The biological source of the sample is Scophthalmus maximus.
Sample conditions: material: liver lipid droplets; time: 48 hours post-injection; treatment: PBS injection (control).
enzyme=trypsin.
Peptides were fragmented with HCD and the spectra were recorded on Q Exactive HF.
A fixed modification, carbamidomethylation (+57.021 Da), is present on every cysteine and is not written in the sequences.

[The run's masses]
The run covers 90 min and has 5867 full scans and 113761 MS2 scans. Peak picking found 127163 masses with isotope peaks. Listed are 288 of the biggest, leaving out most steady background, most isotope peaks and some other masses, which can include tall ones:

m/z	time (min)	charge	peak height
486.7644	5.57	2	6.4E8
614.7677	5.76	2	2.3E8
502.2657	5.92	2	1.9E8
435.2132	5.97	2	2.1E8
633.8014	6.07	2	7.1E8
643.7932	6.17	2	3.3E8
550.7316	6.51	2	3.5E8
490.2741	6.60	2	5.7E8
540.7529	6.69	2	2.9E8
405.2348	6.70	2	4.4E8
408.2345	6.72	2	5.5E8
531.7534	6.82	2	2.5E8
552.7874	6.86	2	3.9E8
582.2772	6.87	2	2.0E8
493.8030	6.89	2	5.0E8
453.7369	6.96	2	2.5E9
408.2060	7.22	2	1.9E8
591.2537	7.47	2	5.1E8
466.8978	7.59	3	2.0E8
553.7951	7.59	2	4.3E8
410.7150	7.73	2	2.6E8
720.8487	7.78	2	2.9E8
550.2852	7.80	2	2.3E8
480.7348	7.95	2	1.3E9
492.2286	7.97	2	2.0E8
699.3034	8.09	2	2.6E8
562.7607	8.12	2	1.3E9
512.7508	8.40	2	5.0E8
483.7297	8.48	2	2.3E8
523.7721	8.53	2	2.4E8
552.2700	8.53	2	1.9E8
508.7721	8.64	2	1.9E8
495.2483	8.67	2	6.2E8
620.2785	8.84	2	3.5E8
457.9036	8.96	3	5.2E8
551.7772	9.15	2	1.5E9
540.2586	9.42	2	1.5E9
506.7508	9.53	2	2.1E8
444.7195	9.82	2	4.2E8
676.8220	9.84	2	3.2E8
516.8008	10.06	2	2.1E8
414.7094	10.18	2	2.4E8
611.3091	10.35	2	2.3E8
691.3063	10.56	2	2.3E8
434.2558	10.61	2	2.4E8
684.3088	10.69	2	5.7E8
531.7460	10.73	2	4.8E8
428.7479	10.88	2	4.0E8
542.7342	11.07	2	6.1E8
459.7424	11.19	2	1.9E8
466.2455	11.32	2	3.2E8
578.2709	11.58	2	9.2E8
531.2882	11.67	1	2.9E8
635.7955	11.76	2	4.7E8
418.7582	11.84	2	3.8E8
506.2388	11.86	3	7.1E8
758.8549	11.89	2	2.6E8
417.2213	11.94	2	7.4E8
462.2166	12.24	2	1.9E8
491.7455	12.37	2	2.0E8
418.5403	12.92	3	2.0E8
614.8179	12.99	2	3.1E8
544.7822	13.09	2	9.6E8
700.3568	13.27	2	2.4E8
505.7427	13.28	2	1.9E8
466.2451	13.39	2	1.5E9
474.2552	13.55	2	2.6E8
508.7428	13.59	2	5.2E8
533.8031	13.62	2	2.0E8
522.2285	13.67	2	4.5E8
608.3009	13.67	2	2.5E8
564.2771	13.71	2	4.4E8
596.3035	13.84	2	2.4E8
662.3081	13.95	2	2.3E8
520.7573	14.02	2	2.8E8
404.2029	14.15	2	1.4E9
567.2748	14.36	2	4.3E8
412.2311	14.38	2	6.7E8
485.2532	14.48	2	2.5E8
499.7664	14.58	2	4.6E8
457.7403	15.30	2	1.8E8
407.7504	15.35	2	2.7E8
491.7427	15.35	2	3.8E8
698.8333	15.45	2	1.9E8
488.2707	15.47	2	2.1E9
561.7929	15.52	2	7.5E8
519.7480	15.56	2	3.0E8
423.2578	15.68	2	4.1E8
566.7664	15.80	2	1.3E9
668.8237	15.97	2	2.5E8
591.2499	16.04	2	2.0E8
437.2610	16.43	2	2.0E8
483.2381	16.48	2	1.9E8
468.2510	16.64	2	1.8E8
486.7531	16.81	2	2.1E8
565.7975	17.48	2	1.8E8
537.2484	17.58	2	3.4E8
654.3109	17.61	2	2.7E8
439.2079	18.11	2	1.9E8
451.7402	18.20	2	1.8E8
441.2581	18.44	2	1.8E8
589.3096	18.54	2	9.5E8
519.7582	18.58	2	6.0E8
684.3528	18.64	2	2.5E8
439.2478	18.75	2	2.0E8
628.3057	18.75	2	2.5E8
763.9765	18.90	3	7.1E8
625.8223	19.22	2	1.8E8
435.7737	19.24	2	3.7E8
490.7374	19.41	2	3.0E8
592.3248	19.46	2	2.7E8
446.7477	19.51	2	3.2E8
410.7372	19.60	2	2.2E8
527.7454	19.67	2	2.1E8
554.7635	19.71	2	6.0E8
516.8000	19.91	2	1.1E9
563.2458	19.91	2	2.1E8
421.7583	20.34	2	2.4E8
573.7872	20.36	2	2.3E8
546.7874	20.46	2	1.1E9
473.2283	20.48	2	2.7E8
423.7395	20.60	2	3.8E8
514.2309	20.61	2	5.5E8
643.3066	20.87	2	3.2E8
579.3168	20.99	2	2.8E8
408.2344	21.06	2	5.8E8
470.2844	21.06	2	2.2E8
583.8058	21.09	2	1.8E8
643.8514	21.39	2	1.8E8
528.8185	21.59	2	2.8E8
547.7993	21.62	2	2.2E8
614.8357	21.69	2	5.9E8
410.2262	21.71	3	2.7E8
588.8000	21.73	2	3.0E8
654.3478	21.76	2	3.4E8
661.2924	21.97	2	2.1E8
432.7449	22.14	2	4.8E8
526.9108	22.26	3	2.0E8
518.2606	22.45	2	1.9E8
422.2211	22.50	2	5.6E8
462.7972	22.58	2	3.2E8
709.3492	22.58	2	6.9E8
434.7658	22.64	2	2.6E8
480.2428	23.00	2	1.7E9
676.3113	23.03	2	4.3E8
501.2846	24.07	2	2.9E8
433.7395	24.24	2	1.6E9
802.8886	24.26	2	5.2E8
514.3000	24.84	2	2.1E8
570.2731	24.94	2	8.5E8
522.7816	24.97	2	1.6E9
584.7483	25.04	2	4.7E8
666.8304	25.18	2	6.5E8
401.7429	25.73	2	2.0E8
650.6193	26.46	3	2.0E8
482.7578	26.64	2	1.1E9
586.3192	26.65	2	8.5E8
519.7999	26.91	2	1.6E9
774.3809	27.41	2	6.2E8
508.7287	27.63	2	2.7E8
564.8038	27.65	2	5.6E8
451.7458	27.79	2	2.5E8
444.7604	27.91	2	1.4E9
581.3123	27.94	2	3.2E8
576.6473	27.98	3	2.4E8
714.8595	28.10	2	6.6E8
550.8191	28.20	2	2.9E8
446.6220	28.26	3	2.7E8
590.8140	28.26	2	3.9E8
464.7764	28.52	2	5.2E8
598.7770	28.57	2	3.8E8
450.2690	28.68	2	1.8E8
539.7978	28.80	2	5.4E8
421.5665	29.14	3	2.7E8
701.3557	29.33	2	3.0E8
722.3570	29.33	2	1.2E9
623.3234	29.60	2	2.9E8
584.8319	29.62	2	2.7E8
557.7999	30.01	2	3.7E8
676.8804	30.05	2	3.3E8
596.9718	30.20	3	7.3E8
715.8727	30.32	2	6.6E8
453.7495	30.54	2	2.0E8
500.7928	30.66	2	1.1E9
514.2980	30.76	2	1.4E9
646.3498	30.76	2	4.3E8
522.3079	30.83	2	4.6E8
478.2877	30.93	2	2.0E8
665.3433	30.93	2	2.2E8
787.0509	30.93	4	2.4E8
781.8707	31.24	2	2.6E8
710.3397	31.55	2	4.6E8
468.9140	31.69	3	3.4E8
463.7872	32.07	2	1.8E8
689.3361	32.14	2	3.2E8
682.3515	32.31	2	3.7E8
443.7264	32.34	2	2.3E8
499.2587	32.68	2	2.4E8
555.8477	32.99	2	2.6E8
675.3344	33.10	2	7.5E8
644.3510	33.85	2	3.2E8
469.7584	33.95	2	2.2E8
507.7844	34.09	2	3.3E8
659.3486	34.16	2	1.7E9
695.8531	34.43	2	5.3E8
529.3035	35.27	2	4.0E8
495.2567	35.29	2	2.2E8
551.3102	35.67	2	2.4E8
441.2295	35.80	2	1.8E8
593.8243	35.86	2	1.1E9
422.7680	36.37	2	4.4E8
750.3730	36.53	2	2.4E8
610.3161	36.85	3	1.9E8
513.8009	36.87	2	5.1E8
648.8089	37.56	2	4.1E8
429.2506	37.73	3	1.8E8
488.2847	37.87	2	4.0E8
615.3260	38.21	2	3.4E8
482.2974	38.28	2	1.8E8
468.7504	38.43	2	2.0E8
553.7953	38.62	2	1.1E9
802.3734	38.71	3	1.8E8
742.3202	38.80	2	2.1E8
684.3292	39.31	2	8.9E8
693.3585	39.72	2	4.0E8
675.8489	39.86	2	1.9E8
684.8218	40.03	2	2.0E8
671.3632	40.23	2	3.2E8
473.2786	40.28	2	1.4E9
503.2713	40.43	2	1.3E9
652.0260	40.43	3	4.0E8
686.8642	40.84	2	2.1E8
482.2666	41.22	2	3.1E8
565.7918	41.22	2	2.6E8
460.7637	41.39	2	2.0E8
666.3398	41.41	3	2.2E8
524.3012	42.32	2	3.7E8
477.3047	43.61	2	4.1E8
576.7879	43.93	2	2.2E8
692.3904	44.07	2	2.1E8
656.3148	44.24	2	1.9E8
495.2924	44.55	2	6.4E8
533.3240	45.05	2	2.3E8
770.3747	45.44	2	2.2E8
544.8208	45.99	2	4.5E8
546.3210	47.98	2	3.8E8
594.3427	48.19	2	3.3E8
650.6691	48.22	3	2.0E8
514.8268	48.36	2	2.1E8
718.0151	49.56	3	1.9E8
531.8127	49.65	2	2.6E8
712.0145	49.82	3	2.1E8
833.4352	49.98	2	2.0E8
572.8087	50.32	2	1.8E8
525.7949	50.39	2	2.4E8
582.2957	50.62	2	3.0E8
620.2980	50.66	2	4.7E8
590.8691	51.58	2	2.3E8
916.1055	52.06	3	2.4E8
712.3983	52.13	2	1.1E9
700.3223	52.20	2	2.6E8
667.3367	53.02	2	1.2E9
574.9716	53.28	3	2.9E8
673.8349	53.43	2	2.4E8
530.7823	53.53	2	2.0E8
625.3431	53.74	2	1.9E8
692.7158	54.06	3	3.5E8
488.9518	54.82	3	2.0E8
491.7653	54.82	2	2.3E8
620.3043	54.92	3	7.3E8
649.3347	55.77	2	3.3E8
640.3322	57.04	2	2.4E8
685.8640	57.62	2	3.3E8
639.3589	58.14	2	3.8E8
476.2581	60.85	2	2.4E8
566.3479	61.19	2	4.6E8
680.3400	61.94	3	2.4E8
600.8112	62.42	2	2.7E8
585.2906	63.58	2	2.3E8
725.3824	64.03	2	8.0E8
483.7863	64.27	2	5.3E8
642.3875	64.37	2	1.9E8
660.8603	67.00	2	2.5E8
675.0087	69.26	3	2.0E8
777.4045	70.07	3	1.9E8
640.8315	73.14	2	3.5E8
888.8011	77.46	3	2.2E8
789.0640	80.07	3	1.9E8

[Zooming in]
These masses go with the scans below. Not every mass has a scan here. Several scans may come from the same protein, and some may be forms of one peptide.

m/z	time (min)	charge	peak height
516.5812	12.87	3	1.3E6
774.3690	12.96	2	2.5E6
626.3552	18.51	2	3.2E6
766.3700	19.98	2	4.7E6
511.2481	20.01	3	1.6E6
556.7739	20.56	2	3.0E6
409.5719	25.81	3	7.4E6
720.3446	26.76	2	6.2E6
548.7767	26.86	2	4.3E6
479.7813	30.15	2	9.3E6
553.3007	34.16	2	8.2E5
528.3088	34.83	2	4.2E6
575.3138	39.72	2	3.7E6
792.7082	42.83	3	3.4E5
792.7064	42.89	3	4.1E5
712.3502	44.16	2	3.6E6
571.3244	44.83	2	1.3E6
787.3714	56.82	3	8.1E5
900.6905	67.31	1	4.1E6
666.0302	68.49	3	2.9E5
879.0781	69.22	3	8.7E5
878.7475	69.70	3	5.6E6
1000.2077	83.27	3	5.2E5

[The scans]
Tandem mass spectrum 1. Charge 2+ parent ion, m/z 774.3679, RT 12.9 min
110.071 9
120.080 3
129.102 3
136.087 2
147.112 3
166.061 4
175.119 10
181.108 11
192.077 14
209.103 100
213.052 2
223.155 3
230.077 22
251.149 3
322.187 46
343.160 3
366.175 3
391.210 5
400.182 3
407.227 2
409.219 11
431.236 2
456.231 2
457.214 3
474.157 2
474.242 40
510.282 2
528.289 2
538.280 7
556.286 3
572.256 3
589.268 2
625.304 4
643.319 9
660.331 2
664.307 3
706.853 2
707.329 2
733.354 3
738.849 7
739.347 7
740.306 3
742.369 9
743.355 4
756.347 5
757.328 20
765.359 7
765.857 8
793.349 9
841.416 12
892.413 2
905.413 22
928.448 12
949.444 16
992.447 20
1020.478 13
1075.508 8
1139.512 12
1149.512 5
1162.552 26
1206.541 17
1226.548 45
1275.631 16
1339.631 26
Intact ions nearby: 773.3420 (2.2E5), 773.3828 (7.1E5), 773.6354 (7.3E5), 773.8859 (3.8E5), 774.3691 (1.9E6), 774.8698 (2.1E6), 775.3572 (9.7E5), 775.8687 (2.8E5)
Peak labels: 175.119 -> y1, 431.236 -> y3, 905.413 -> y7, 992.447 -> y8, 1139.512 -> y9, 1226.548 -> y10, 1339.631 -> y11, 738.849 -> y12(2+), 209.103 -> b2, 322.187 -> b3, 409.219 -> b4, 556.286 -> b5, 643.319 -> b6, 841.416 -> b8, 928.448 -> y8-CH4SO, 1162.552 -> y10-CH4SO, 1275.631 -> y11-CH4SO, 706.853 -> y12-CH4SO(2+), 391.210 -> b4-H2O, 538.280 -> b5-H2O, 625.304 -> b6-H2O, 181.108 -> a2, 528.289 -> a5, 742.369 -> prec-CH4SO(2+), 765.359 -> prec-H2O(2+), 765.857 -> prec-NH3(2+), 223.155 -> internal HI-CO, 251.149 -> internal HI, 110.071 -> immonium H, 120.080 -> immonium F, 739.347 -> y12(2+) 13C
Sequence: AHISFSPTM[+15.9949]EQQR
Reliability: 99%

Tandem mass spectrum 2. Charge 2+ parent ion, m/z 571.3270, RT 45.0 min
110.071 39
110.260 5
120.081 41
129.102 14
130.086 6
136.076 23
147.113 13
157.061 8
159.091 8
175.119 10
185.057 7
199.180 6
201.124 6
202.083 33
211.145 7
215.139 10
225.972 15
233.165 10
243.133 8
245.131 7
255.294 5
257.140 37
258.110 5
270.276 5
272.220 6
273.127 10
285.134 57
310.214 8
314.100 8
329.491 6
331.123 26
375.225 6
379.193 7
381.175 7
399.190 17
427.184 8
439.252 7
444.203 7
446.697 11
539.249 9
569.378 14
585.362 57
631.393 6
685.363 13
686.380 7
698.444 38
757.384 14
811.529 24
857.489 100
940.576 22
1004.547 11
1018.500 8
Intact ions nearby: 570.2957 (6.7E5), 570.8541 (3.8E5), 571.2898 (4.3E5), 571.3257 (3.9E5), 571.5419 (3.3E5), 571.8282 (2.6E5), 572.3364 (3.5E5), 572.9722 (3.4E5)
Peak labels: 147.113 -> y1, 375.225 -> y3, 585.362 -> y5, 698.444 -> y6, 811.529 -> y7, 940.576 -> y8, 202.083 -> b2, 331.123 -> b3, 444.203 -> b4, 129.102 -> y1-H2O, 130.086 -> y1-NH3, 185.057 -> b2-NH3, 314.100 -> b3-NH3, 427.184 -> b4-NH3, 310.214 -> internal PLV, 439.252 -> internal PLVE
Sequence: SNELLPLVEK
Reliability: 99%

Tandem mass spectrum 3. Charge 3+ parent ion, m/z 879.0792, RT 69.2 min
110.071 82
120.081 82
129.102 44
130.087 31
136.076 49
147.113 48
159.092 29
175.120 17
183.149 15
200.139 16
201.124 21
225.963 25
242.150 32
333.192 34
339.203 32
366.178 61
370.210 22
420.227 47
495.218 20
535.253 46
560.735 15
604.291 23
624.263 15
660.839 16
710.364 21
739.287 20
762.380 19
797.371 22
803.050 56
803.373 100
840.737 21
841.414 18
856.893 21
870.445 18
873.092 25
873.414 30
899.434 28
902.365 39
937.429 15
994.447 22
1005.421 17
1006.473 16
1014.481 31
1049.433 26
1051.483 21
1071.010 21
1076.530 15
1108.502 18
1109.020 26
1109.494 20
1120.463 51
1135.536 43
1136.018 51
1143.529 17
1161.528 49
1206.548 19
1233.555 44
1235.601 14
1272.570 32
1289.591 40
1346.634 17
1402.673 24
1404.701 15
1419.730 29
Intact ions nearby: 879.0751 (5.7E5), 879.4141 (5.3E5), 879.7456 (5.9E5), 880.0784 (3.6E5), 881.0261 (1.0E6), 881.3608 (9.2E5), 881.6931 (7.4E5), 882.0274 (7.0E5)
Peak labels: 147.113 -> y1, 333.192 -> y2, 420.227 -> y3, 535.253 -> y4, 762.380 -> y6, 899.434 -> y7, 1014.481 -> y8, 1161.528 -> y9, 1289.591 -> y10, 1402.673 -> y11, 1006.473 -> y16(2+), 1071.010 -> y17(2+), 1135.536 -> y18(2+), 840.737 -> y20(3+), 366.178 -> b3, 495.218 -> b4, 624.263 -> b5, 739.287 -> b6, 902.365 -> b7, 1049.433 -> b8, 1120.463 -> b9, 560.735 -> b9(2+), 1233.555 -> b10, 1346.634 -> b11, 937.429 -> b15(2+), 994.447 -> b16(2+), 1108.502 -> b18(2+), 129.102 -> y1-H2O, 130.087 -> y1-NH3, 1143.529 -> y9-H2O, 1272.570 -> y10-NH3, 201.124 -> a2, 873.414 -> prec-NH3(3+), 242.150 -> internal IQ, 110.071 -> immonium H, 120.081 -> immonium F, 136.076 -> immonium Y, 159.092 -> immonium W
Sequence: DLHEEDYFALIQFDHNIN[+0.9840]SWK
Reliability: 98%

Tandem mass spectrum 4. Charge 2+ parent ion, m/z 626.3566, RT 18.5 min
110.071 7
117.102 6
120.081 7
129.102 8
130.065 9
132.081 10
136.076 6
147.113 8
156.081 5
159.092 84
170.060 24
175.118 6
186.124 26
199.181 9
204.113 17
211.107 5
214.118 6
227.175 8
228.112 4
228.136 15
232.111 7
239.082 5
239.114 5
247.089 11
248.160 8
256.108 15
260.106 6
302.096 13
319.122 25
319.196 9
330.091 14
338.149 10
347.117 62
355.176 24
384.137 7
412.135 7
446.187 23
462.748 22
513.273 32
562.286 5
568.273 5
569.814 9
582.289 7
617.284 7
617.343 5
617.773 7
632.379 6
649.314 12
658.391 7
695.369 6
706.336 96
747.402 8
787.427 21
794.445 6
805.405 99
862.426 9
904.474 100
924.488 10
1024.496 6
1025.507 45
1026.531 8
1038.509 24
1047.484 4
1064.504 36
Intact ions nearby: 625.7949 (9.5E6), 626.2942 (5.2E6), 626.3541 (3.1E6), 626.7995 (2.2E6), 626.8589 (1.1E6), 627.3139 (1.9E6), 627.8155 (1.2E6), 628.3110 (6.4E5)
Peak labels: 175.118 -> y1, 658.391 -> y5, 787.427 -> y6, 924.488 -> y7, 462.748 -> y7(2+), 513.273 -> y8(2+), 569.814 -> y9(2+), 227.175 -> b2, 199.181 -> a2, 617.343 -> prec-H2O(2+), 110.071 -> immonium H
Sequence: ILTHEELLQR
Reliability: 90%

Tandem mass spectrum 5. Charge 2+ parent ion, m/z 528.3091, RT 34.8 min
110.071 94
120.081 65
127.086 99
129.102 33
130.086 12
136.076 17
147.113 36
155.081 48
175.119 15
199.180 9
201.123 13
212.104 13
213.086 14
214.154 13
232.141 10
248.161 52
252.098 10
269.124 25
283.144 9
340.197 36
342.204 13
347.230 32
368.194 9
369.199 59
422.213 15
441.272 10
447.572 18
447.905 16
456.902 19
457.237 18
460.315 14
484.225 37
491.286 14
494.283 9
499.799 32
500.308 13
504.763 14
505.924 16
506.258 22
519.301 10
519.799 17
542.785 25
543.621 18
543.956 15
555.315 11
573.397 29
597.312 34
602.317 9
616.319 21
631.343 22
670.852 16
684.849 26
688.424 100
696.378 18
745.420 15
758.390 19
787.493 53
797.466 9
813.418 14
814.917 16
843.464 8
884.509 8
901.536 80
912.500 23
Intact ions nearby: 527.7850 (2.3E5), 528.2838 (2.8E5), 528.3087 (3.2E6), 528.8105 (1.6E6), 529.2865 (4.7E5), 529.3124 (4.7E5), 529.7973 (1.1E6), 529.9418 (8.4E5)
Peak labels: 147.113 -> y1, 248.161 -> y2, 347.230 -> y3, 460.315 -> y4, 573.397 -> y5, 688.424 -> y6, 787.493 -> y7, 901.536 -> y8, 499.799 -> y9(2+), 155.081 -> b2, 269.124 -> b3, 368.194 -> b4, 129.102 -> y1-H2O, 130.086 -> y1-NH3, 884.509 -> y8-NH3, 491.286 -> y9-NH3(2+), 252.098 -> b3-NH3, 127.086 -> a2, 340.197 -> a4, 519.301 -> prec-H2O(2+), 519.799 -> prec-NH3(2+), 201.123 -> internal VT, 212.104 -> internal PN, 342.204 -> internal DLL, 441.272 -> internal VDLL
Sequence: GPNVDLLVTK
Reliability: 99%
Likely also present: RHVTHPDIQFHFLPSQVIDHGR (5+, m/z 528.08): 175.119 -> y1, 232.141 -> y2, 369.199 -> y3, 484.225 -> y4, 494.283 -> b4, 597.312 -> y5, 631.343 -> b5, 696.378 -> y6

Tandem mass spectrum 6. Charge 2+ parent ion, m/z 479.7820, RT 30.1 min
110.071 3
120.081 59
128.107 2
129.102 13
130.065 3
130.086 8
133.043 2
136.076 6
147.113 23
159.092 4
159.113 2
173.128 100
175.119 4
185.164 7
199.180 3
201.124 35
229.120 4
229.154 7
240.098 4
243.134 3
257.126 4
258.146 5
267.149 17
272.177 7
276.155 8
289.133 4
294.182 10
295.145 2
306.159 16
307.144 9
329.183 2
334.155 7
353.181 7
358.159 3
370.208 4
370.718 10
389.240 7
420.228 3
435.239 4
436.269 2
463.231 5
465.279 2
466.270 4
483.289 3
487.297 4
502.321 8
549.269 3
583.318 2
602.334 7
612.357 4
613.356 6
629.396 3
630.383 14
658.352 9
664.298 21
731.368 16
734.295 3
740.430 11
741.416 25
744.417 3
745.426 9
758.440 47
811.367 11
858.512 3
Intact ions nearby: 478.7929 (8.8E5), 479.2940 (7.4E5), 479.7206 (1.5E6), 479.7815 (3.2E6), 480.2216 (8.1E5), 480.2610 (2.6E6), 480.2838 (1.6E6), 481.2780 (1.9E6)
Peak labels: 147.113 -> y1, 276.155 -> y2, 389.240 -> y3, 502.321 -> y4, 630.383 -> y5, 758.440 -> y6, 436.269 -> y7(2+), 201.124 -> b2, 329.183 -> b3, 129.102 -> y1-H2O, 130.086 -> y1-NH3, 258.146 -> y2-H2O, 613.356 -> y5-NH3, 740.430 -> y6-H2O, 741.416 -> y6-NH3, 370.718 -> y6-H2O(2+), 173.128 -> a2, 243.134 -> internal LE, 257.126 -> internal QQ, 370.208 -> internal IQQ
Sequence: SIQQLLEK
Reliability: 99%

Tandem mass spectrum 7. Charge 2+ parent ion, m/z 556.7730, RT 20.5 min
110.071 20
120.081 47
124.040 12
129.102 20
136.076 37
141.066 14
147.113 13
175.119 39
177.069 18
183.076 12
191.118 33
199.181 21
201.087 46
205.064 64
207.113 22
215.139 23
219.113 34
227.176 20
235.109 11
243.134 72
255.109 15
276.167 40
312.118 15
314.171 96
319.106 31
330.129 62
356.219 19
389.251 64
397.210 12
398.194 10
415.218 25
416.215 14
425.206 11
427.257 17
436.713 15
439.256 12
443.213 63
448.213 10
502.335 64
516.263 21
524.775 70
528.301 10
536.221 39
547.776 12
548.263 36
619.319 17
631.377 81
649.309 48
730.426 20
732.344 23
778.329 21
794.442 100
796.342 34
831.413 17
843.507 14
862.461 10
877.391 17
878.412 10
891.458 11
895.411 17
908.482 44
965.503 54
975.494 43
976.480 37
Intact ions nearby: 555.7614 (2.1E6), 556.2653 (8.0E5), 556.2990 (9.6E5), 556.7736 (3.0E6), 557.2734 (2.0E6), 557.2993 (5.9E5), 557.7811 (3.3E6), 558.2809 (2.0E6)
Peak labels: 175.119 -> y1, 276.167 -> y2, 389.251 -> y3, 502.335 -> y4, 631.377 -> y5, 794.442 -> y6, 908.482 -> y7, 965.503 -> y8, 205.064 -> b2, 319.106 -> b3, 891.458 -> y7-NH3, 141.066 -> b2-CH4SO, 255.109 -> b3-CH4SO, 177.069 -> a2, 524.775 -> prec-CH4SO(2+), 548.263 -> prec-NH3(2+), 356.219 -> internal EIL, 136.076 -> immonium Y
Sequence: M[+15.9949]GNYEILTR
Reliability: 99%

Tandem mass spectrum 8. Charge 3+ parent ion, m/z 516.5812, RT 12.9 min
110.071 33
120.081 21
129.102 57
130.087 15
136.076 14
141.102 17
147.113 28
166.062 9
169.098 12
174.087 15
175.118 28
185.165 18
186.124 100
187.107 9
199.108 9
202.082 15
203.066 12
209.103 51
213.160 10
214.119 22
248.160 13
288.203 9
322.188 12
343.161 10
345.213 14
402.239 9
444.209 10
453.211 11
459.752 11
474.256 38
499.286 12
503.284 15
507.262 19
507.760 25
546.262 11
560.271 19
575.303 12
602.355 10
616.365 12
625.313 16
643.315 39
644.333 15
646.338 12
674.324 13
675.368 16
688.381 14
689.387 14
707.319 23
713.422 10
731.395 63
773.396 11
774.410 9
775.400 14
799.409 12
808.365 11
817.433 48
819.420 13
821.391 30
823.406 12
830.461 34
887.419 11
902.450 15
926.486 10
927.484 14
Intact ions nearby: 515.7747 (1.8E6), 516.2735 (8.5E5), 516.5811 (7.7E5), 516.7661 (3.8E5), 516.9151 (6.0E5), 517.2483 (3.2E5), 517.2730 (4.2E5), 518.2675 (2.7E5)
The same neutral mass as scan 1, in a different charge state and at about the same time. The peaks in common include that scan's b2, b3, b6 and y1.
Peak labels: 175.118 -> y1, 560.271 -> y4, 707.319 -> y5, 808.365 -> y6, 453.211 -> y7(2+), 209.103 -> b2, 322.188 -> b3, 643.315 -> b6, 887.419 -> y7-H2O, 444.209 -> y7-H2O(2+), 625.313 -> b6-H2O, 823.406 -> b8-H2O, 110.071 -> immonium H, 120.081 -> immonium F
Sequence: AHISFSPTM[+15.9949]EQQR
Reliability: 99%
Likely also present: SDVDISAPTK (2+, m/z 516.76): 147.113 -> y1, 203.066 -> b2, 248.160 -> y2, 345.213 -> y3, 503.284 -> y5, 616.365 -> y6, 731.395 -> y7, 830.461 -> y8

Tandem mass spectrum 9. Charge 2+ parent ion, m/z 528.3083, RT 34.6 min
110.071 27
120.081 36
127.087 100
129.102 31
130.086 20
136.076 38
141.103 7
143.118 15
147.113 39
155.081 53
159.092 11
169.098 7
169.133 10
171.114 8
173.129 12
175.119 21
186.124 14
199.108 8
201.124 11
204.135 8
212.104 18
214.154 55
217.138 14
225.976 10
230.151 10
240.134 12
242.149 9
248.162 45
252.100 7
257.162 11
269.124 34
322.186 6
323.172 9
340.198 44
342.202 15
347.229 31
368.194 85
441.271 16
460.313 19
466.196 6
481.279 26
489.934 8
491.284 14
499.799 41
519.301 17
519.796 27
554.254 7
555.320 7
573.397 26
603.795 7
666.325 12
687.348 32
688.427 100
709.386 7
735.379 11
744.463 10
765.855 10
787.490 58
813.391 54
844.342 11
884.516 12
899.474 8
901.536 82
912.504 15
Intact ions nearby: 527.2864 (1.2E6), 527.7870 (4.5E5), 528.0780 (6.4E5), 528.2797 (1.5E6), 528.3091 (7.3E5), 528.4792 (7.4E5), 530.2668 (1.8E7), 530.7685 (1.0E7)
Same precursor as scan 5 and at about the same time. Recurring here: that scan's y2, y3, y4, y5, y6, y7, y8 and y9(2+).
Peak labels: 147.113 -> y1, 248.162 -> y2, 347.229 -> y3, 460.313 -> y4, 573.397 -> y5, 688.427 -> y6, 787.490 -> y7, 901.536 -> y8, 499.799 -> y9(2+), 155.081 -> b2, 269.124 -> b3, 368.194 -> b4, 709.386 -> b7, 129.102 -> y1-H2O, 130.086 -> y1-NH3, 230.151 -> y2-H2O, 884.516 -> y8-NH3, 491.284 -> y9-NH3(2+), 252.100 -> b3-NH3, 466.196 -> b5-NH3, 127.087 -> a2, 340.198 -> a4, 519.301 -> prec-H2O(2+), 519.796 -> prec-NH3(2+), 173.129 -> internal VT-CO, 201.124 -> internal VT, 212.104 -> internal PN, 342.202 -> internal DLL, 441.271 -> internal VDLL
Sequence: GPNVDLLVTK
Reliability: 99%

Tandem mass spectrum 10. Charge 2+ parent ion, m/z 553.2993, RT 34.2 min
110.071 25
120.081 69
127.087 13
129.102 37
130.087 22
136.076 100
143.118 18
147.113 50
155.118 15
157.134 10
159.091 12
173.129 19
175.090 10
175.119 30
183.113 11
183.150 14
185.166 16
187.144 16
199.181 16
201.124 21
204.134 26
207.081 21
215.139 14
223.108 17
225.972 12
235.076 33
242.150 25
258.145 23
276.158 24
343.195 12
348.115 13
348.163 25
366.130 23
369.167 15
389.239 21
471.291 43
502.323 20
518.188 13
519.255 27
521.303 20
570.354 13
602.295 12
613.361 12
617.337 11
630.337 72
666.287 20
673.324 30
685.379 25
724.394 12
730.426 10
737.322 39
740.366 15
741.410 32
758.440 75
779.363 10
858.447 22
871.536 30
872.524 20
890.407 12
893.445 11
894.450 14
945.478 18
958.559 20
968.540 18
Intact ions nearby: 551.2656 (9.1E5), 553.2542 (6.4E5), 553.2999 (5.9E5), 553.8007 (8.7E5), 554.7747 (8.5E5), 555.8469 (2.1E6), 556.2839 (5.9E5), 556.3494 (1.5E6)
Relative to scan 6, the neutral mass is about 147.03 Da heavier. Recurring here: scan 6's y1, y2, y3, y4 and y6. Shifted by that mass: that scan's b2 to 348.163 (b3 here).
Peak labels: 147.113 -> y1, 276.158 -> y2, 389.239 -> y3, 502.323 -> y4, 758.440 -> y6, 871.536 -> y7, 958.559 -> y8, 235.076 -> b2, 348.163 -> b3, 129.102 -> y1-H2O, 130.087 -> y1-NH3, 258.145 -> y2-H2O, 613.361 -> y5-NH3, 741.410 -> y6-NH3, 207.081 -> a2, 521.303 -> prec-CH4SO(2+)
Sequence: M[+15.9949]SIQQLLEK
Reliability: 99%

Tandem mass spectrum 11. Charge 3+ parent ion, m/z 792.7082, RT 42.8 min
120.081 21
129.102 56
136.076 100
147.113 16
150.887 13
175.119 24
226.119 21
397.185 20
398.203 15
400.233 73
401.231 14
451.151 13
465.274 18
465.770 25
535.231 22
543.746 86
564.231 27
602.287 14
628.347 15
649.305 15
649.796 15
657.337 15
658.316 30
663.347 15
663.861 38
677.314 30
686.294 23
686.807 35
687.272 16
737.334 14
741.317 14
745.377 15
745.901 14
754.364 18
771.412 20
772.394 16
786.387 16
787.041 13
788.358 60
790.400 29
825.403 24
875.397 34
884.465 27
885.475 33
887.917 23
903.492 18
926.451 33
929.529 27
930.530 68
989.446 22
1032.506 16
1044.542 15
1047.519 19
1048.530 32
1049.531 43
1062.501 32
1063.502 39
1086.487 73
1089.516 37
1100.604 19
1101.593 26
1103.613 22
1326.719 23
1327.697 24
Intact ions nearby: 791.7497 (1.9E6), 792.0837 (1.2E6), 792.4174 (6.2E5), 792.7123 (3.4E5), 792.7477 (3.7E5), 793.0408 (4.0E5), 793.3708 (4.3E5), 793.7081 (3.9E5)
Peak labels: 175.119 -> y1, 400.233 -> y3, 602.287 -> y5, 788.358 -> y7, 875.397 -> y8, 989.446 -> y9, 1086.487 -> y10, 543.746 -> y10(2+), 451.151 -> b4, 564.231 -> b5, 677.314 -> b6, 790.400 -> b7, 903.492 -> b8, 535.231 -> y10-NH3(2+), 772.394 -> b7-H2O, 885.475 -> b8-H2O, 787.041 -> prec-NH3(3+)
Sequence: STDM[+15.9949]IILLTDGNPNSGESDPQR
Reliability: 99%
Likely also present: KMPSNVINYPQGNPAELSVSVK (3+, m/z 791.41): 147.113 -> y1, 657.337 -> b6, 884.465 -> b8, 929.529 -> y9, 1100.604 -> y11

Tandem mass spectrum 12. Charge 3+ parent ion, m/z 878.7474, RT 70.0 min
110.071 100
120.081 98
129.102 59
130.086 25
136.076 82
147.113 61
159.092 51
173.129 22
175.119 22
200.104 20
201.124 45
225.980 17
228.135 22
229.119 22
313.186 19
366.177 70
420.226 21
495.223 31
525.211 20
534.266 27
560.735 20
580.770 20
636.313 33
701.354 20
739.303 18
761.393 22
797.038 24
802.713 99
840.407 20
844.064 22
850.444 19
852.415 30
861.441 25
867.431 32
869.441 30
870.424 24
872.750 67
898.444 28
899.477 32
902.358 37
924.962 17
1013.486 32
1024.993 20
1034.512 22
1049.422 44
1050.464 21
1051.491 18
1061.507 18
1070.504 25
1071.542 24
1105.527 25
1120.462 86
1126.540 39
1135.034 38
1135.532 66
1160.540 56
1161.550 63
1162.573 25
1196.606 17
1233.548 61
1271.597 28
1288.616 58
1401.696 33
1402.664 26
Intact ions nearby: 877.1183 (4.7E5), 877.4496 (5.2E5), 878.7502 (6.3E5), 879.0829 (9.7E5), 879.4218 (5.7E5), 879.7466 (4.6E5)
Relative to scan 3, the neutral mass is about 1.00 Da lighter. Shared peaks include scan 3's b6, b7, b8, b9, b9(2+), b10, y1 and y3. Moved by the same mass: that scan's y4 to 534.266, y6 to 761.393, y7 to 898.444, y8 to 1013.486, y9 to 1160.540.
Peak labels: 147.113 -> y1, 420.226 -> y3, 534.266 -> y4, 761.393 -> y6, 898.444 -> y7, 1013.486 -> y8, 1160.540 -> y9, 580.770 -> y9(2+), 1288.616 -> y10, 1401.696 -> y11, 701.354 -> y11(2+), 1070.504 -> y17(2+), 1135.034 -> y18(2+), 802.713 -> y19(3+), 840.407 -> y20(3+), 229.119 -> b2, 366.177 -> b3, 495.223 -> b4, 739.303 -> b6, 902.358 -> b7, 1049.422 -> b8, 525.211 -> b8(2+), 1120.462 -> b9, 560.735 -> b9(2+), 1233.548 -> b10, 129.102 -> y1-H2O, 130.086 -> y1-NH3, 1271.597 -> y10-NH3, 1061.507 -> y17-H2O(2+), 1126.540 -> y18-NH3(2+), 201.124 -> a2, 872.750 -> prec-H2O(3+), 228.135 -> internal NI, 110.071 -> immonium H, 120.081 -> immonium F, 136.076 -> immonium Y, 159.092 -> immonium W, 1135.532 -> y18(2+) 13C, 1161.550 -> y9 13C
Sequence: DLHEEDYFALIQFDHNINSWK
Reliability: 99%

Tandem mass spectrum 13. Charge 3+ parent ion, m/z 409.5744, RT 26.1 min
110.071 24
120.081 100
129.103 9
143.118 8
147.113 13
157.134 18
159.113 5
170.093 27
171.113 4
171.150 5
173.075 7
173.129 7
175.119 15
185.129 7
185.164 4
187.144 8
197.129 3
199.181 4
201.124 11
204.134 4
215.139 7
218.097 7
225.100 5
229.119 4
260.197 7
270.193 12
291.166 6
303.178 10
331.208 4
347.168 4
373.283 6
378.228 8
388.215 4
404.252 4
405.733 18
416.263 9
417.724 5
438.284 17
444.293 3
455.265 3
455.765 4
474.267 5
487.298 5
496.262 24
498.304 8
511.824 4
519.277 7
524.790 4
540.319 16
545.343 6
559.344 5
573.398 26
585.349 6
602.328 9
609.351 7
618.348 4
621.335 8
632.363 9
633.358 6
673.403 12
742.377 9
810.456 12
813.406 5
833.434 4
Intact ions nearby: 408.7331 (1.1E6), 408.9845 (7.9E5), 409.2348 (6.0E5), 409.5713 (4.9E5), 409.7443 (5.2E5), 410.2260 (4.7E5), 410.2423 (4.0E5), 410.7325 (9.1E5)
Peak labels: 175.119 -> y1, 331.208 -> y3, 444.293 -> y4, 545.343 -> y5, 673.403 -> y6, 810.456 -> y7, 405.733 -> y7(2+), 455.265 -> y8(2+), 540.319 -> y10(2+), 110.071 -> immonium H, 120.081 -> immonium F, 455.765 -> y8(2+) 13C
Sequence: FGIVHQTLGVR
Reliability: 90%
Likely also present: IRDLEDALQR (3+, m/z 410.23): 270.193 -> b2, 303.178 -> y2, 416.263 -> y3, 487.298 -> y4, 498.304 -> b4, 602.328 -> y5, 742.377 -> b6, 813.406 -> b7

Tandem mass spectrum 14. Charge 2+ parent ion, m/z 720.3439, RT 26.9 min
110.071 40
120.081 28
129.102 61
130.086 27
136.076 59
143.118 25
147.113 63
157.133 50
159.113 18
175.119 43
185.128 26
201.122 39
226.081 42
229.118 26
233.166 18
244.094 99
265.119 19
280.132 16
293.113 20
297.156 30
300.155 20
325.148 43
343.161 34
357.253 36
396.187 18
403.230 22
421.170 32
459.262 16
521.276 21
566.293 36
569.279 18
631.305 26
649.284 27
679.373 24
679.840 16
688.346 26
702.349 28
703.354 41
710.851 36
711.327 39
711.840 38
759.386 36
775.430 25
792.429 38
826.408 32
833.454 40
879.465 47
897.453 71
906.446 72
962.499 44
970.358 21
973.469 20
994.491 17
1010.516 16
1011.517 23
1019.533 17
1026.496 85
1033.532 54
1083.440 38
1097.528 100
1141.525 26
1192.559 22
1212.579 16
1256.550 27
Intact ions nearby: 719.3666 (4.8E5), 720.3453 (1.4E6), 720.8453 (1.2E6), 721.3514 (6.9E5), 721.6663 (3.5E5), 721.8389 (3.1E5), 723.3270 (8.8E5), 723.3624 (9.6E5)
Peak labels: 175.119 -> y1, 403.230 -> y3, 566.293 -> y4, 679.373 -> y5, 826.408 -> y6, 897.453 -> y7, 1026.496 -> y8, 1097.528 -> y9, 244.094 -> b2, 343.161 -> b3, 833.454 -> y7-CH4SO, 962.499 -> y8-CH4SO, 1033.532 -> y9-CH4SO, 226.081 -> b2-H2O, 325.148 -> b3-H2O, 396.187 -> b4-H2O, 688.346 -> prec-CH4SO(2+), 711.840 -> prec-NH3(2+), 300.155 -> internal VAE, 136.076 -> immonium Y
Sequence: ENVAEAM[+15.9949]IYVER
Reliability: 99%

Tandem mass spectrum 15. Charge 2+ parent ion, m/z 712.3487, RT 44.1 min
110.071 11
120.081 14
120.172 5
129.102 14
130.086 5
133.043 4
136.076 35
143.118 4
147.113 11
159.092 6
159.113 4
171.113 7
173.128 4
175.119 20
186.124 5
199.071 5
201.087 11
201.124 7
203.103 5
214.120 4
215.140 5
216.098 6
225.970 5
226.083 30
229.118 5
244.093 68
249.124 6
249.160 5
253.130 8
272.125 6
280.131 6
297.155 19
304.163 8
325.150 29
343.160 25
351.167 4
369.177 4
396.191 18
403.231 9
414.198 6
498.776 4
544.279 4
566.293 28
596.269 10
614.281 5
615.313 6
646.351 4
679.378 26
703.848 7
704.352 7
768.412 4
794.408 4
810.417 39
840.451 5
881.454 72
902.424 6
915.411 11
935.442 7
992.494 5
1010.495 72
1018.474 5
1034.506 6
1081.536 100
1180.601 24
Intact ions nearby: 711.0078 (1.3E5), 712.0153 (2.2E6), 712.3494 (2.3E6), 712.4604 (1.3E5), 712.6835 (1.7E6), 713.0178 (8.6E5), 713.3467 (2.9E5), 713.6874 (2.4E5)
Against scan 14, the neutral mass is about 15.99 Da lighter. Recurring here: that scan's b2, b3, y1, y3, y4 and y5. Shifted by that mass: scan 14's y6 to 810.417, y7 to 881.454, y8 to 1010.495, y9 to 1081.536.
Peak labels: 175.119 -> y1, 304.163 -> y2, 403.231 -> y3, 566.293 -> y4, 679.378 -> y5, 810.417 -> y6, 881.454 -> y7, 1010.495 -> y8, 1081.536 -> y9, 1180.601 -> y10, 244.093 -> b2, 343.160 -> b3, 414.198 -> b4, 614.281 -> b6, 992.494 -> y8-H2O, 226.083 -> b2-H2O, 325.150 -> b3-H2O, 396.191 -> b4-H2O, 596.269 -> b6-H2O, 216.098 -> a2, 143.118 -> internal VA-CO, 171.113 -> internal VA, 186.124 -> internal NV-CO, 201.087 -> internal AE, 201.124 -> internal VE-CO, 214.120 -> internal NV, 229.118 -> internal VE, 272.125 -> internal AEA, 136.076 -> immonium Y
Sequence: ENVAEAMIYVER
Reliability: 99%

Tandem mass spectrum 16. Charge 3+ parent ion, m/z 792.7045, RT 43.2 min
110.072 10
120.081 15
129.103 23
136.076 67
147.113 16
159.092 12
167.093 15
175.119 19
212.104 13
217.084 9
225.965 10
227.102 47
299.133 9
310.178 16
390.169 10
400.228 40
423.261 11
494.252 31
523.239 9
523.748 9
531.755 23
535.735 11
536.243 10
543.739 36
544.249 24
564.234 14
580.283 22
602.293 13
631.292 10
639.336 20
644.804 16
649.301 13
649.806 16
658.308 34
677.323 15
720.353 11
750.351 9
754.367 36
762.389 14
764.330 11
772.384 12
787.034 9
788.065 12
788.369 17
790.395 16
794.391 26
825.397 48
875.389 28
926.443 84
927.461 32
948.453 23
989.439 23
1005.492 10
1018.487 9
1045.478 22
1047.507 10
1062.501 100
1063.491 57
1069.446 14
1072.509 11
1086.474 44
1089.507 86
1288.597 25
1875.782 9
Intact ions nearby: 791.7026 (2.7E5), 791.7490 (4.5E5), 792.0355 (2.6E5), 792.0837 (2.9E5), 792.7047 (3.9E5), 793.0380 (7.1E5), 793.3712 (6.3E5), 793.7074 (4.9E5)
Same precursor as scan 11 and at about the same time. The peaks in common include scan 11's y1, y3, y5, y7, y8, y9, y10 and y10(2+).
Peak labels: 175.119 -> y1, 400.228 -> y3, 602.293 -> y5, 788.369 -> y7, 875.389 -> y8, 989.439 -> y9, 1086.474 -> y10, 543.739 -> y10(2+), 564.234 -> b5, 677.323 -> b6, 790.395 -> b7, 1069.446 -> y10-NH3, 772.384 -> b7-H2O, 536.243 -> a5, 787.034 -> prec-NH3(3+)
Sequence: STDM[+15.9949]IILLTDGNPNSGESDPQR
Reliability: 90%

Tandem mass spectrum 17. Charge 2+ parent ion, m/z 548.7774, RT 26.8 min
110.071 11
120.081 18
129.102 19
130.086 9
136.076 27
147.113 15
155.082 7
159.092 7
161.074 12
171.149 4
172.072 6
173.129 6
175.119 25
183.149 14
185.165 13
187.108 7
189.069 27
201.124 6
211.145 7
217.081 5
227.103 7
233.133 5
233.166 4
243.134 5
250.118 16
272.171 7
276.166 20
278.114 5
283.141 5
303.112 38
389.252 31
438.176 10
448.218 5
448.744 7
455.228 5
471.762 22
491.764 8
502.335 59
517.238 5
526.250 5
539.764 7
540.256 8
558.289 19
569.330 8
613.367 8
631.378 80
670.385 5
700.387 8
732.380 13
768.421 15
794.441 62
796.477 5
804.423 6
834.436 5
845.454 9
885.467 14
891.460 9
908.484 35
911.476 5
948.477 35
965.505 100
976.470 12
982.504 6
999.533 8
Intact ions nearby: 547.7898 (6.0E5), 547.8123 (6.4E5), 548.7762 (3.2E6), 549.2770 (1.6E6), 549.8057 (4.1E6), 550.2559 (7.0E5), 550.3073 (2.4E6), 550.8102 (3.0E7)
Against scan 7, this peptide measures about 15.99 Da lighter. The peaks in common include scan 7's y1, y2, y3, y4, y5, y6, y7 and y8. Shifted by that mass: scan 7's b2 to 189.069, b3 to 303.112.
Peak labels: 175.119 -> y1, 276.166 -> y2, 389.252 -> y3, 502.335 -> y4, 631.378 -> y5, 794.441 -> y6, 908.484 -> y7, 965.505 -> y8, 189.069 -> b2, 303.112 -> b3, 613.367 -> y5-H2O, 891.460 -> y7-NH3, 948.477 -> y8-NH3, 161.074 -> a2, 172.072 -> internal GN, 243.134 -> internal EI, 250.118 -> internal NY-CO, 278.114 -> internal NY, 136.076 -> immonium Y
Sequence: MGNYEILTR
Reliability: 99%

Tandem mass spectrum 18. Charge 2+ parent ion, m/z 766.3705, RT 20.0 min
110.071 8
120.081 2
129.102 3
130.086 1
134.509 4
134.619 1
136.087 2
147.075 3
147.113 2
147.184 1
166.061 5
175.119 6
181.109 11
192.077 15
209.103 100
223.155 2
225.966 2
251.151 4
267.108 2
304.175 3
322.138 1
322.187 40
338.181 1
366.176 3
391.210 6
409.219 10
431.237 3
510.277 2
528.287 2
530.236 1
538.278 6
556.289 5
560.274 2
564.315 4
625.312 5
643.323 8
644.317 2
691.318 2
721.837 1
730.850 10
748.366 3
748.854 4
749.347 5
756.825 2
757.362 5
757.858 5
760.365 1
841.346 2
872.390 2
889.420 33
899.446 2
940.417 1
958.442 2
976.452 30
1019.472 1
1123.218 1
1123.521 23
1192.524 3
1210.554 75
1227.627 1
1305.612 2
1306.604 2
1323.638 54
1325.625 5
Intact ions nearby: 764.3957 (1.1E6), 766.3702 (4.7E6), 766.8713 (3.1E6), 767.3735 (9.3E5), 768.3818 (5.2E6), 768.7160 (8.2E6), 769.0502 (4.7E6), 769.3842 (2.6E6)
Compared with scan 1, this peptide measures about 15.99 Da lighter. The peaks in common include that scan's b2, b3, b4, b5, b6, y1 and y3. Shifted by that mass: scan 1's y7 to 889.420, y8 to 976.452, y9 to 1123.521, y10 to 1210.554, y11 to 1323.638.
Peak labels: 175.119 -> y1, 431.237 -> y3, 560.274 -> y4, 691.318 -> y5, 889.420 -> y7, 976.452 -> y8, 1123.521 -> y9, 1210.554 -> y10, 1323.638 -> y11, 730.850 -> y12(2+), 209.103 -> b2, 322.187 -> b3, 409.219 -> b4, 556.289 -> b5, 643.323 -> b6, 872.390 -> y7-NH3, 958.442 -> y8-H2O, 1306.604 -> y11-NH3, 304.175 -> b3-H2O, 391.210 -> b4-H2O, 538.278 -> b5-H2O, 625.312 -> b6-H2O, 181.109 -> a2, 757.362 -> prec-H2O(2+), 757.858 -> prec-NH3(2+), 223.155 -> internal HI-CO, 251.151 -> internal HI, 322.138 -> internal SFS, 338.181 -> internal HIS, 110.071 -> immonium H, 120.081 -> immonium F
Sequence: AHISFSPTMEQQR
Reliability: 99%

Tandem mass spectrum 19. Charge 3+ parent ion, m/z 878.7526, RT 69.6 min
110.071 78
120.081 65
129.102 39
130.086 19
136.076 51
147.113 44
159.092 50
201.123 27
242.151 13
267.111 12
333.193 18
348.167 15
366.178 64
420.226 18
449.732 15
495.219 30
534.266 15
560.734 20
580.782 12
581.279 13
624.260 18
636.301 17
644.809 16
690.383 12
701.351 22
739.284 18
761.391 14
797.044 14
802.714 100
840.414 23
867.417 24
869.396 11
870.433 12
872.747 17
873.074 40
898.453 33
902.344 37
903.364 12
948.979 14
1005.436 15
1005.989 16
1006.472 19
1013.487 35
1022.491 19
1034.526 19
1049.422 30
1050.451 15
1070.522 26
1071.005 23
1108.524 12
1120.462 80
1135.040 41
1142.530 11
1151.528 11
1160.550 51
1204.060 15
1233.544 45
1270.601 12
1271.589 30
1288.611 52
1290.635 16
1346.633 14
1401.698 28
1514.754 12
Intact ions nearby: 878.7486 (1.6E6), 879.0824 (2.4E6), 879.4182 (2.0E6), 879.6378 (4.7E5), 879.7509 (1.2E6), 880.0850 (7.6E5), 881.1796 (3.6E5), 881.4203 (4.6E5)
The same precursor as scan 12 and at about the same time. Recurring here: scan 12's y9, y9(2+), y10, y11, y11(2+), y17(2+), y18(2+) and y19(3+).
Peak labels: 147.113 -> y1, 333.193 -> y2, 420.226 -> y3, 534.266 -> y4, 761.391 -> y6, 898.453 -> y7, 449.732 -> y7(2+), 1013.487 -> y8, 1160.550 -> y9, 580.782 -> y9(2+), 1288.611 -> y10, 644.809 -> y10(2+), 1401.698 -> y11, 701.351 -> y11(2+), 1005.989 -> y16(2+), 1070.522 -> y17(2+), 1135.040 -> y18(2+), 802.714 -> y19(3+), 366.178 -> b3, 495.219 -> b4, 624.260 -> b5, 739.284 -> b6, 902.344 -> b7, 1049.422 -> b8, 1120.462 -> b9, 560.734 -> b9(2+), 1233.544 -> b10, 1346.633 -> b11, 1151.528 -> b19(2+), 129.102 -> y1-H2O, 130.086 -> y1-NH3, 1142.530 -> y9-H2O, 1270.601 -> y10-H2O, 1271.589 -> y10-NH3, 636.301 -> y10-NH3(2+), 348.167 -> b3-H2O, 201.123 -> a2, 872.747 -> prec-H2O(3+), 873.074 -> prec-NH3(3+), 242.151 -> internal IQ, 267.111 -> internal HE, 110.071 -> immonium H, 120.081 -> immonium F, 136.076 -> immonium Y, 159.092 -> immonium W, 581.279 -> y9(2+) 13C
Sequence: DLHEEDYFALIQFDHNINSWK
Reliability: 90%

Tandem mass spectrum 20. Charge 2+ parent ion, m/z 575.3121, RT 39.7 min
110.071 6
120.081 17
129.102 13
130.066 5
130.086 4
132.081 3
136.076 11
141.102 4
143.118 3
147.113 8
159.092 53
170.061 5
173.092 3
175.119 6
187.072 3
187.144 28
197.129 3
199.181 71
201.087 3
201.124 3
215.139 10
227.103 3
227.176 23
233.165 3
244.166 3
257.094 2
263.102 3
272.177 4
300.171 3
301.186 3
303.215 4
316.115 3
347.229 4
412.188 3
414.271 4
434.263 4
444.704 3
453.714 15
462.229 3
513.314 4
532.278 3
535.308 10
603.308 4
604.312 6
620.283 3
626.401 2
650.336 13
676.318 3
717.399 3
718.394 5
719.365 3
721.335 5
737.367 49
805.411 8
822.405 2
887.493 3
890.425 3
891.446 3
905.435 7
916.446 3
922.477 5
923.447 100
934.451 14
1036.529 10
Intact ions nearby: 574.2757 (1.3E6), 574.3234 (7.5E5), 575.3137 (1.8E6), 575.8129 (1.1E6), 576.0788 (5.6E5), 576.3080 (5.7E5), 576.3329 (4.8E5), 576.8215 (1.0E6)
Peak labels: 147.113 -> y1, 347.229 -> y3, 434.263 -> y4, 535.308 -> y5, 650.336 -> y6, 737.367 -> y7, 923.447 -> y8, 462.229 -> y8(2+), 1036.529 -> y9, 227.176 -> b2, 890.425 -> b8, 129.102 -> y1-H2O, 130.086 -> y1-NH3, 905.435 -> y8-H2O, 453.714 -> y8-NH3(2+), 199.181 -> a2, 201.124 -> internal SL, 272.177 -> internal LW-CO, 300.171 -> internal LW, 159.092 -> immonium W
Sequence: LLWSDTSSLK
Reliability: 99%

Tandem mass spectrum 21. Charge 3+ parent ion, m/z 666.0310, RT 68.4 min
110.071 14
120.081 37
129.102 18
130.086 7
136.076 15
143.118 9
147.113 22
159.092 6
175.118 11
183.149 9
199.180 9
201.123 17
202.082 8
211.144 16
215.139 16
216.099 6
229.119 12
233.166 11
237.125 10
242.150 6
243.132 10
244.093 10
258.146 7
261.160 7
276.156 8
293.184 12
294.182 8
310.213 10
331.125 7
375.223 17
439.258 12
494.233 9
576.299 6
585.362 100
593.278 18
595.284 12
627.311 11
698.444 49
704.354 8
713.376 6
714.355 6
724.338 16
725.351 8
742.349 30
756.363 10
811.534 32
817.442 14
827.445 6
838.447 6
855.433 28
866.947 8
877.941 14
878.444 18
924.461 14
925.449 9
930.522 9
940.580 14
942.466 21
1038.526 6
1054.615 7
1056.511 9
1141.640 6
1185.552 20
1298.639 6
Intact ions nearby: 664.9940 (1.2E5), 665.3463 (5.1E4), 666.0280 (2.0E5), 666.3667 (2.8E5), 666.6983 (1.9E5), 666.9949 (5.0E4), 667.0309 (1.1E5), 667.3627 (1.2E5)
Against scan 2, the neutral mass is about 854.43 Da heavier. Recurring here: that scan's y1, y3, y5, y6, y7 and y8. Shifted by that mass: that scan's b2 to 1056.511 (b10 here), b3 to 1185.552 (b11 here), b4 to 1298.639 (b12 here).
Peak labels: 147.113 -> y1, 276.156 -> y2, 375.223 -> y3, 585.362 -> y5, 293.184 -> y5(2+), 698.444 -> y6, 811.534 -> y7, 940.580 -> y8, 1054.615 -> y9, 1141.640 -> y10, 494.233 -> b5, 595.284 -> b6, 742.349 -> b7, 855.433 -> b8, 942.466 -> b9, 1056.511 -> b10, 1185.552 -> b11, 593.278 -> b11(2+), 1298.639 -> b12, 129.102 -> y1-H2O, 130.086 -> y1-NH3, 724.338 -> b7-H2O, 924.461 -> b9-H2O, 258.146 -> a3, 714.355 -> a7, 827.445 -> a8, 183.149 -> internal LP-CO, 201.123 -> internal LS, 202.082 -> internal SN, 211.144 -> internal LP, 215.139 -> internal EL-CO, 216.099 -> internal NE-CO, 229.119 -> internal VE, 233.166 -> internal FL-CO, 243.132 -> internal EL, 244.093 -> internal NE, 261.160 -> internal FL, 310.213 -> internal PLV, 331.125 -> internal SNE, 439.258 -> internal PLVE, 110.071 -> immonium H, 120.081 -> immonium F
Sequence: VDAHATFLSNELLPLVEK
Reliability: 99%

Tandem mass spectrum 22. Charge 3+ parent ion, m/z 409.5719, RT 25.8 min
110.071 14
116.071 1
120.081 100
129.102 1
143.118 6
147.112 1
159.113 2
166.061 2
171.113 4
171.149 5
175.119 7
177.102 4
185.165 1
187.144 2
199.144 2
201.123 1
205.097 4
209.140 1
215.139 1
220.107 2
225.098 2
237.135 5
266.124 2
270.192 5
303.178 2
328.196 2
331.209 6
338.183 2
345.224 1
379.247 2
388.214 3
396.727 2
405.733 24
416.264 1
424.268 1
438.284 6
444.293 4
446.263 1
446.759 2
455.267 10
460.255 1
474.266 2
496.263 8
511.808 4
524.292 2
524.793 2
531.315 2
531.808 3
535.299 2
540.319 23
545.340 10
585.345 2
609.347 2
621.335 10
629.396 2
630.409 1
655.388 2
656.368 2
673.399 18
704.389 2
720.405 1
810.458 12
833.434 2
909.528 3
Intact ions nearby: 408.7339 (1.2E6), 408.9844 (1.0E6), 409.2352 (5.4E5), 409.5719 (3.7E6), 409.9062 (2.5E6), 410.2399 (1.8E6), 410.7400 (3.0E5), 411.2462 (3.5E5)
Same precursor as scan 13 and at about the same time. The peaks in common include scan 13's y3, y4, y5, y6, y7, y7(2+), y8(2+) and y10(2+).
Peak labels: 175.119 -> y1, 331.209 -> y3, 444.293 -> y4, 545.340 -> y5, 673.399 -> y6, 810.458 -> y7, 405.733 -> y7(2+), 909.528 -> y8, 455.267 -> y8(2+), 511.808 -> y9(2+), 540.319 -> y10(2+), 205.097 -> b2, 655.388 -> y6-H2O, 656.368 -> y6-NH3, 328.196 -> y6-H2O(2+), 396.727 -> y7-H2O(2+), 446.263 -> y8-H2O(2+), 446.759 -> y8-NH3(2+), 531.315 -> y10-H2O(2+), 531.808 -> y10-NH3(2+), 177.102 -> a2, 143.118 -> internal GI-CO, 171.113 -> internal GI, 187.144 -> internal TL-CO, 209.140 -> internal VH-CO, 215.139 -> internal TL, 237.135 -> internal VH, 266.124 -> internal HQ, 110.071 -> immonium H, 120.081 -> immonium F
Sequence: FGIVHQTLGVR
Reliability: 99%
Likely also present: RLPAFTLSHLPSHR (4+, m/z 408.73): 270.192 -> b2, 438.284 -> b4, 496.263 -> y4, 609.347 -> y5, 833.434 -> y7

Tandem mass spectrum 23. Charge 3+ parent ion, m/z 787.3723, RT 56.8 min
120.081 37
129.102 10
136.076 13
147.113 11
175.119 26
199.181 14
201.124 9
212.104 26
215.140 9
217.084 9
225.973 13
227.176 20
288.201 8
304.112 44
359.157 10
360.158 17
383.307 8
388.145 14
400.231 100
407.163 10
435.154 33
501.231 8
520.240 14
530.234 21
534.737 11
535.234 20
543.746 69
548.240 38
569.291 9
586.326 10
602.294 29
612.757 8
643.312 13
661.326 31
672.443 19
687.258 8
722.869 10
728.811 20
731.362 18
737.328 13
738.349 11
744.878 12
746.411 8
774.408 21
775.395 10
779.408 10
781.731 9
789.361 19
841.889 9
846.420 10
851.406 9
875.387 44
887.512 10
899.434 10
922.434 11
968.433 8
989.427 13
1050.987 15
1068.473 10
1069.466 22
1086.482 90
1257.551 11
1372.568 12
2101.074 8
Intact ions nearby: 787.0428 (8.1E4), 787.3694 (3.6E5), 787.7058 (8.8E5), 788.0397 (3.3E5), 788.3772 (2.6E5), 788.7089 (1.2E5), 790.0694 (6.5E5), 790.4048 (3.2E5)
Against scan 16, this peptide measures about 16.00 Da lighter. Recurring here: that scan's y1, y3, y5, y8, y9, y10 and y10(2+). Moved by the same mass: that scan's b5 to 548.240, b6 to 661.326, b7 to 774.408.
Peak labels: 175.119 -> y1, 400.231 -> y3, 602.294 -> y5, 875.387 -> y8, 989.427 -> y9, 1086.482 -> y10, 543.746 -> y10(2+), 1257.551 -> y12, 1372.568 -> y13, 304.112 -> b3, 435.154 -> b4, 548.240 -> b5, 661.326 -> b6, 774.408 -> b7, 1068.473 -> y10-H2O, 1069.466 -> y10-NH3, 534.737 -> y10-H2O(2+), 535.234 -> y10-NH3(2+), 728.811 -> y14-NH3(2+), 841.889 -> y16-NH3(2+), 530.234 -> b5-H2O, 643.312 -> b6-H2O, 407.163 -> a4, 746.411 -> a7, 199.181 -> internal II-CO, 212.104 -> internal NP, 215.140 -> internal LT, 217.084 -> internal TD, 227.176 -> internal II, 360.158 -> internal DMI, 388.145 -> internal TDGN
Sequence: STDMIILLTDGNPNSGESDPQR
Reliability: 99%

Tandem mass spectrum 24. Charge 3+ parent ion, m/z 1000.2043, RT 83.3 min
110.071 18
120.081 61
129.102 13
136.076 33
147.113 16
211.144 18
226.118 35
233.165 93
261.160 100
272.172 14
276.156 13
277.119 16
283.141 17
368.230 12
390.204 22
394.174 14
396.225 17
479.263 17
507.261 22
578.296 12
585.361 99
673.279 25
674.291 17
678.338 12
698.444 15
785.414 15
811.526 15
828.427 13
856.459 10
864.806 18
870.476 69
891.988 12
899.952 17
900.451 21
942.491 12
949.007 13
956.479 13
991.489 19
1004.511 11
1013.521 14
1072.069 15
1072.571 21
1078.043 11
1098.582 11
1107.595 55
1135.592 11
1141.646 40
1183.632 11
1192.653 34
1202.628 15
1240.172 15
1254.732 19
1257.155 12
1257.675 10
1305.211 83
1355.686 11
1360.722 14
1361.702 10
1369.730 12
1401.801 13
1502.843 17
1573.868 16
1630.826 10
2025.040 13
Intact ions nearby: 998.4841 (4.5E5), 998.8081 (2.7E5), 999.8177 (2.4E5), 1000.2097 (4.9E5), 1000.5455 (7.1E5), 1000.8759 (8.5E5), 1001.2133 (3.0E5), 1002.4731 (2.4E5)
Compared with scan 21, this peptide measures about 1002.52 Da heavier. The peaks in common include that scan's y1, y2, y5, y6, y7 and y10.
Peak labels: 147.113 -> y1, 276.156 -> y2, 585.361 -> y5, 698.444 -> y6, 811.526 -> y7, 1141.646 -> y10, 1254.732 -> y11, 1401.801 -> y12, 1502.843 -> y13, 1573.868 -> y14, 949.007 -> y17(2+), 1072.069 -> y19(2+), 1107.595 -> y20(2+), 1192.653 -> y22(2+), 1305.211 -> y24(2+), 870.476 -> y24(3+), 1369.730 -> y25(2+), 261.160 -> b2, 390.204 -> b3, 785.414 -> b7, 856.459 -> b8, 129.102 -> y1-H2O, 1098.582 -> y20-H2O(2+), 1183.632 -> y22-H2O(2+), 1360.722 -> y25-H2O(2+), 233.165 -> a2, 211.144 -> internal LP, 226.118 -> internal PQ, 277.119 -> internal FE, 283.141 -> internal PQG, 396.225 -> internal PQGI, 110.071 -> immonium H, 120.081 -> immonium F, 1072.571 -> y19(2+) 13C
Sequence: IFEPQGIAFVDAHATFLSNELLPLVEK
Reliability: 99%

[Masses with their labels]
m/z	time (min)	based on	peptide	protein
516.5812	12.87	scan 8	AHISFSPTM[+15.9949]EQQR	Inter-alpha-trypsin inhibitor heavy chain H3 (A0A2U9BH13)
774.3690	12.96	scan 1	AHISFSPTM[+15.9949]EQQR	Inter-alpha-trypsin inhibitor heavy chain H3 (A0A2U9BH13)
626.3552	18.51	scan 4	ILTHEELLQR	Inter-alpha-trypsin inhibitor heavy chain H3 (A0A2U9BH13)
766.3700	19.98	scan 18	AHISFSPTMEQQR	Inter-alpha-trypsin inhibitor heavy chain H3 (A0A2U9BH13)
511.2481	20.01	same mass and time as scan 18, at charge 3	AHISFSPTMEQQR	Inter-alpha-trypsin inhibitor heavy chain H3 (A0A2U9BH13)
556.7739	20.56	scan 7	M[+15.9949]GNYEILTR	Inter-alpha-trypsin inhibitor heavy chain H3 (A0A2U9BH13)
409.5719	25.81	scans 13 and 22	FGIVHQTLGVR	Inter-alpha-trypsin inhibitor heavy chain H3 (A0A2U9BH13)
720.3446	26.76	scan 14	ENVAEAM[+15.9949]IYVER	Inter-alpha-trypsin inhibitor heavy chain H3 (A0A2U9BH13)
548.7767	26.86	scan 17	MGNYEILTR	Inter-alpha-trypsin inhibitor heavy chain H3 (A0A2U9BH13)
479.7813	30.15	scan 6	SIQQLLEK	Inter-alpha-trypsin inhibitor heavy chain H3 (A0A2U9BH13)
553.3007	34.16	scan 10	M[+15.9949]SIQQLLEK	Inter-alpha-trypsin inhibitor heavy chain H3 (A0A2U9BH13)
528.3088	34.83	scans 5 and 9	GPNVDLLVTK	Inter-alpha-trypsin inhibitor heavy chain H3 (A0A2U9BH13)
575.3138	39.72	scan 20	LLWSDTSSLK	Inter-alpha-trypsin inhibitor heavy chain H3 (A0A2U9BH13)
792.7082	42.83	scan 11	STDM[+15.9949]IILLTDGNPNSGESDPQR	Inter-alpha-trypsin inhibitor heavy chain H3 (A0A2U9BH13)
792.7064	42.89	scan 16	STDM[+15.9949]IILLTDGNPNSGESDPQR	Inter-alpha-trypsin inhibitor heavy chain H3 (A0A2U9BH13)
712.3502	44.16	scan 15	ENVAEAMIYVER	Inter-alpha-trypsin inhibitor heavy chain H3 (A0A2U9BH13)
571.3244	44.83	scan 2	SNELLPLVEK	Inter-alpha-trypsin inhibitor heavy chain H3 (A0A2U9BH13)
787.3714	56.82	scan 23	STDMIILLTDGNPNSGESDPQR	Inter-alpha-trypsin inhibitor heavy chain H3 (A0A2U9BH13)
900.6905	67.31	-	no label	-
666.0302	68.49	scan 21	VDAHATFLSNELLPLVEK	Inter-alpha-trypsin inhibitor heavy chain H3 (A0A2U9BH13)
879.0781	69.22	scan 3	DLHEEDYFALIQFDHNIN[+0.9840]SWK	Inter-alpha-trypsin inhibitor heavy chain H3 (A0A2U9BH13)
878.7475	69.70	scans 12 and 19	DLHEEDYFALIQFDHNINSWK	Inter-alpha-trypsin inhibitor heavy chain H3 (A0A2U9BH13)
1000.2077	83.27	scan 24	IFEPQGIAFVDAHATFLSNELLPLVEK	Inter-alpha-trypsin inhibitor heavy chain H3 (A0A2U9BH13)

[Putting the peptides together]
- Scans 1, 2, 3, 4, 5, 6, 7, 8, 9, 10, 11, 12, 13, 14, 15, 16, 17, 18, 19, 20, 21, 22, 23 and 24: 14 peptides of Inter-alpha-trypsin inhibitor heavy chain H3 (SMAX5B_014279, A0A2U9BH13). These scans cover residues 167-176, 178-186, 202-228, 235-247, 327-347, 356-367, 400-421, 575-583, 733-743 and 762-781 of its 914 residues.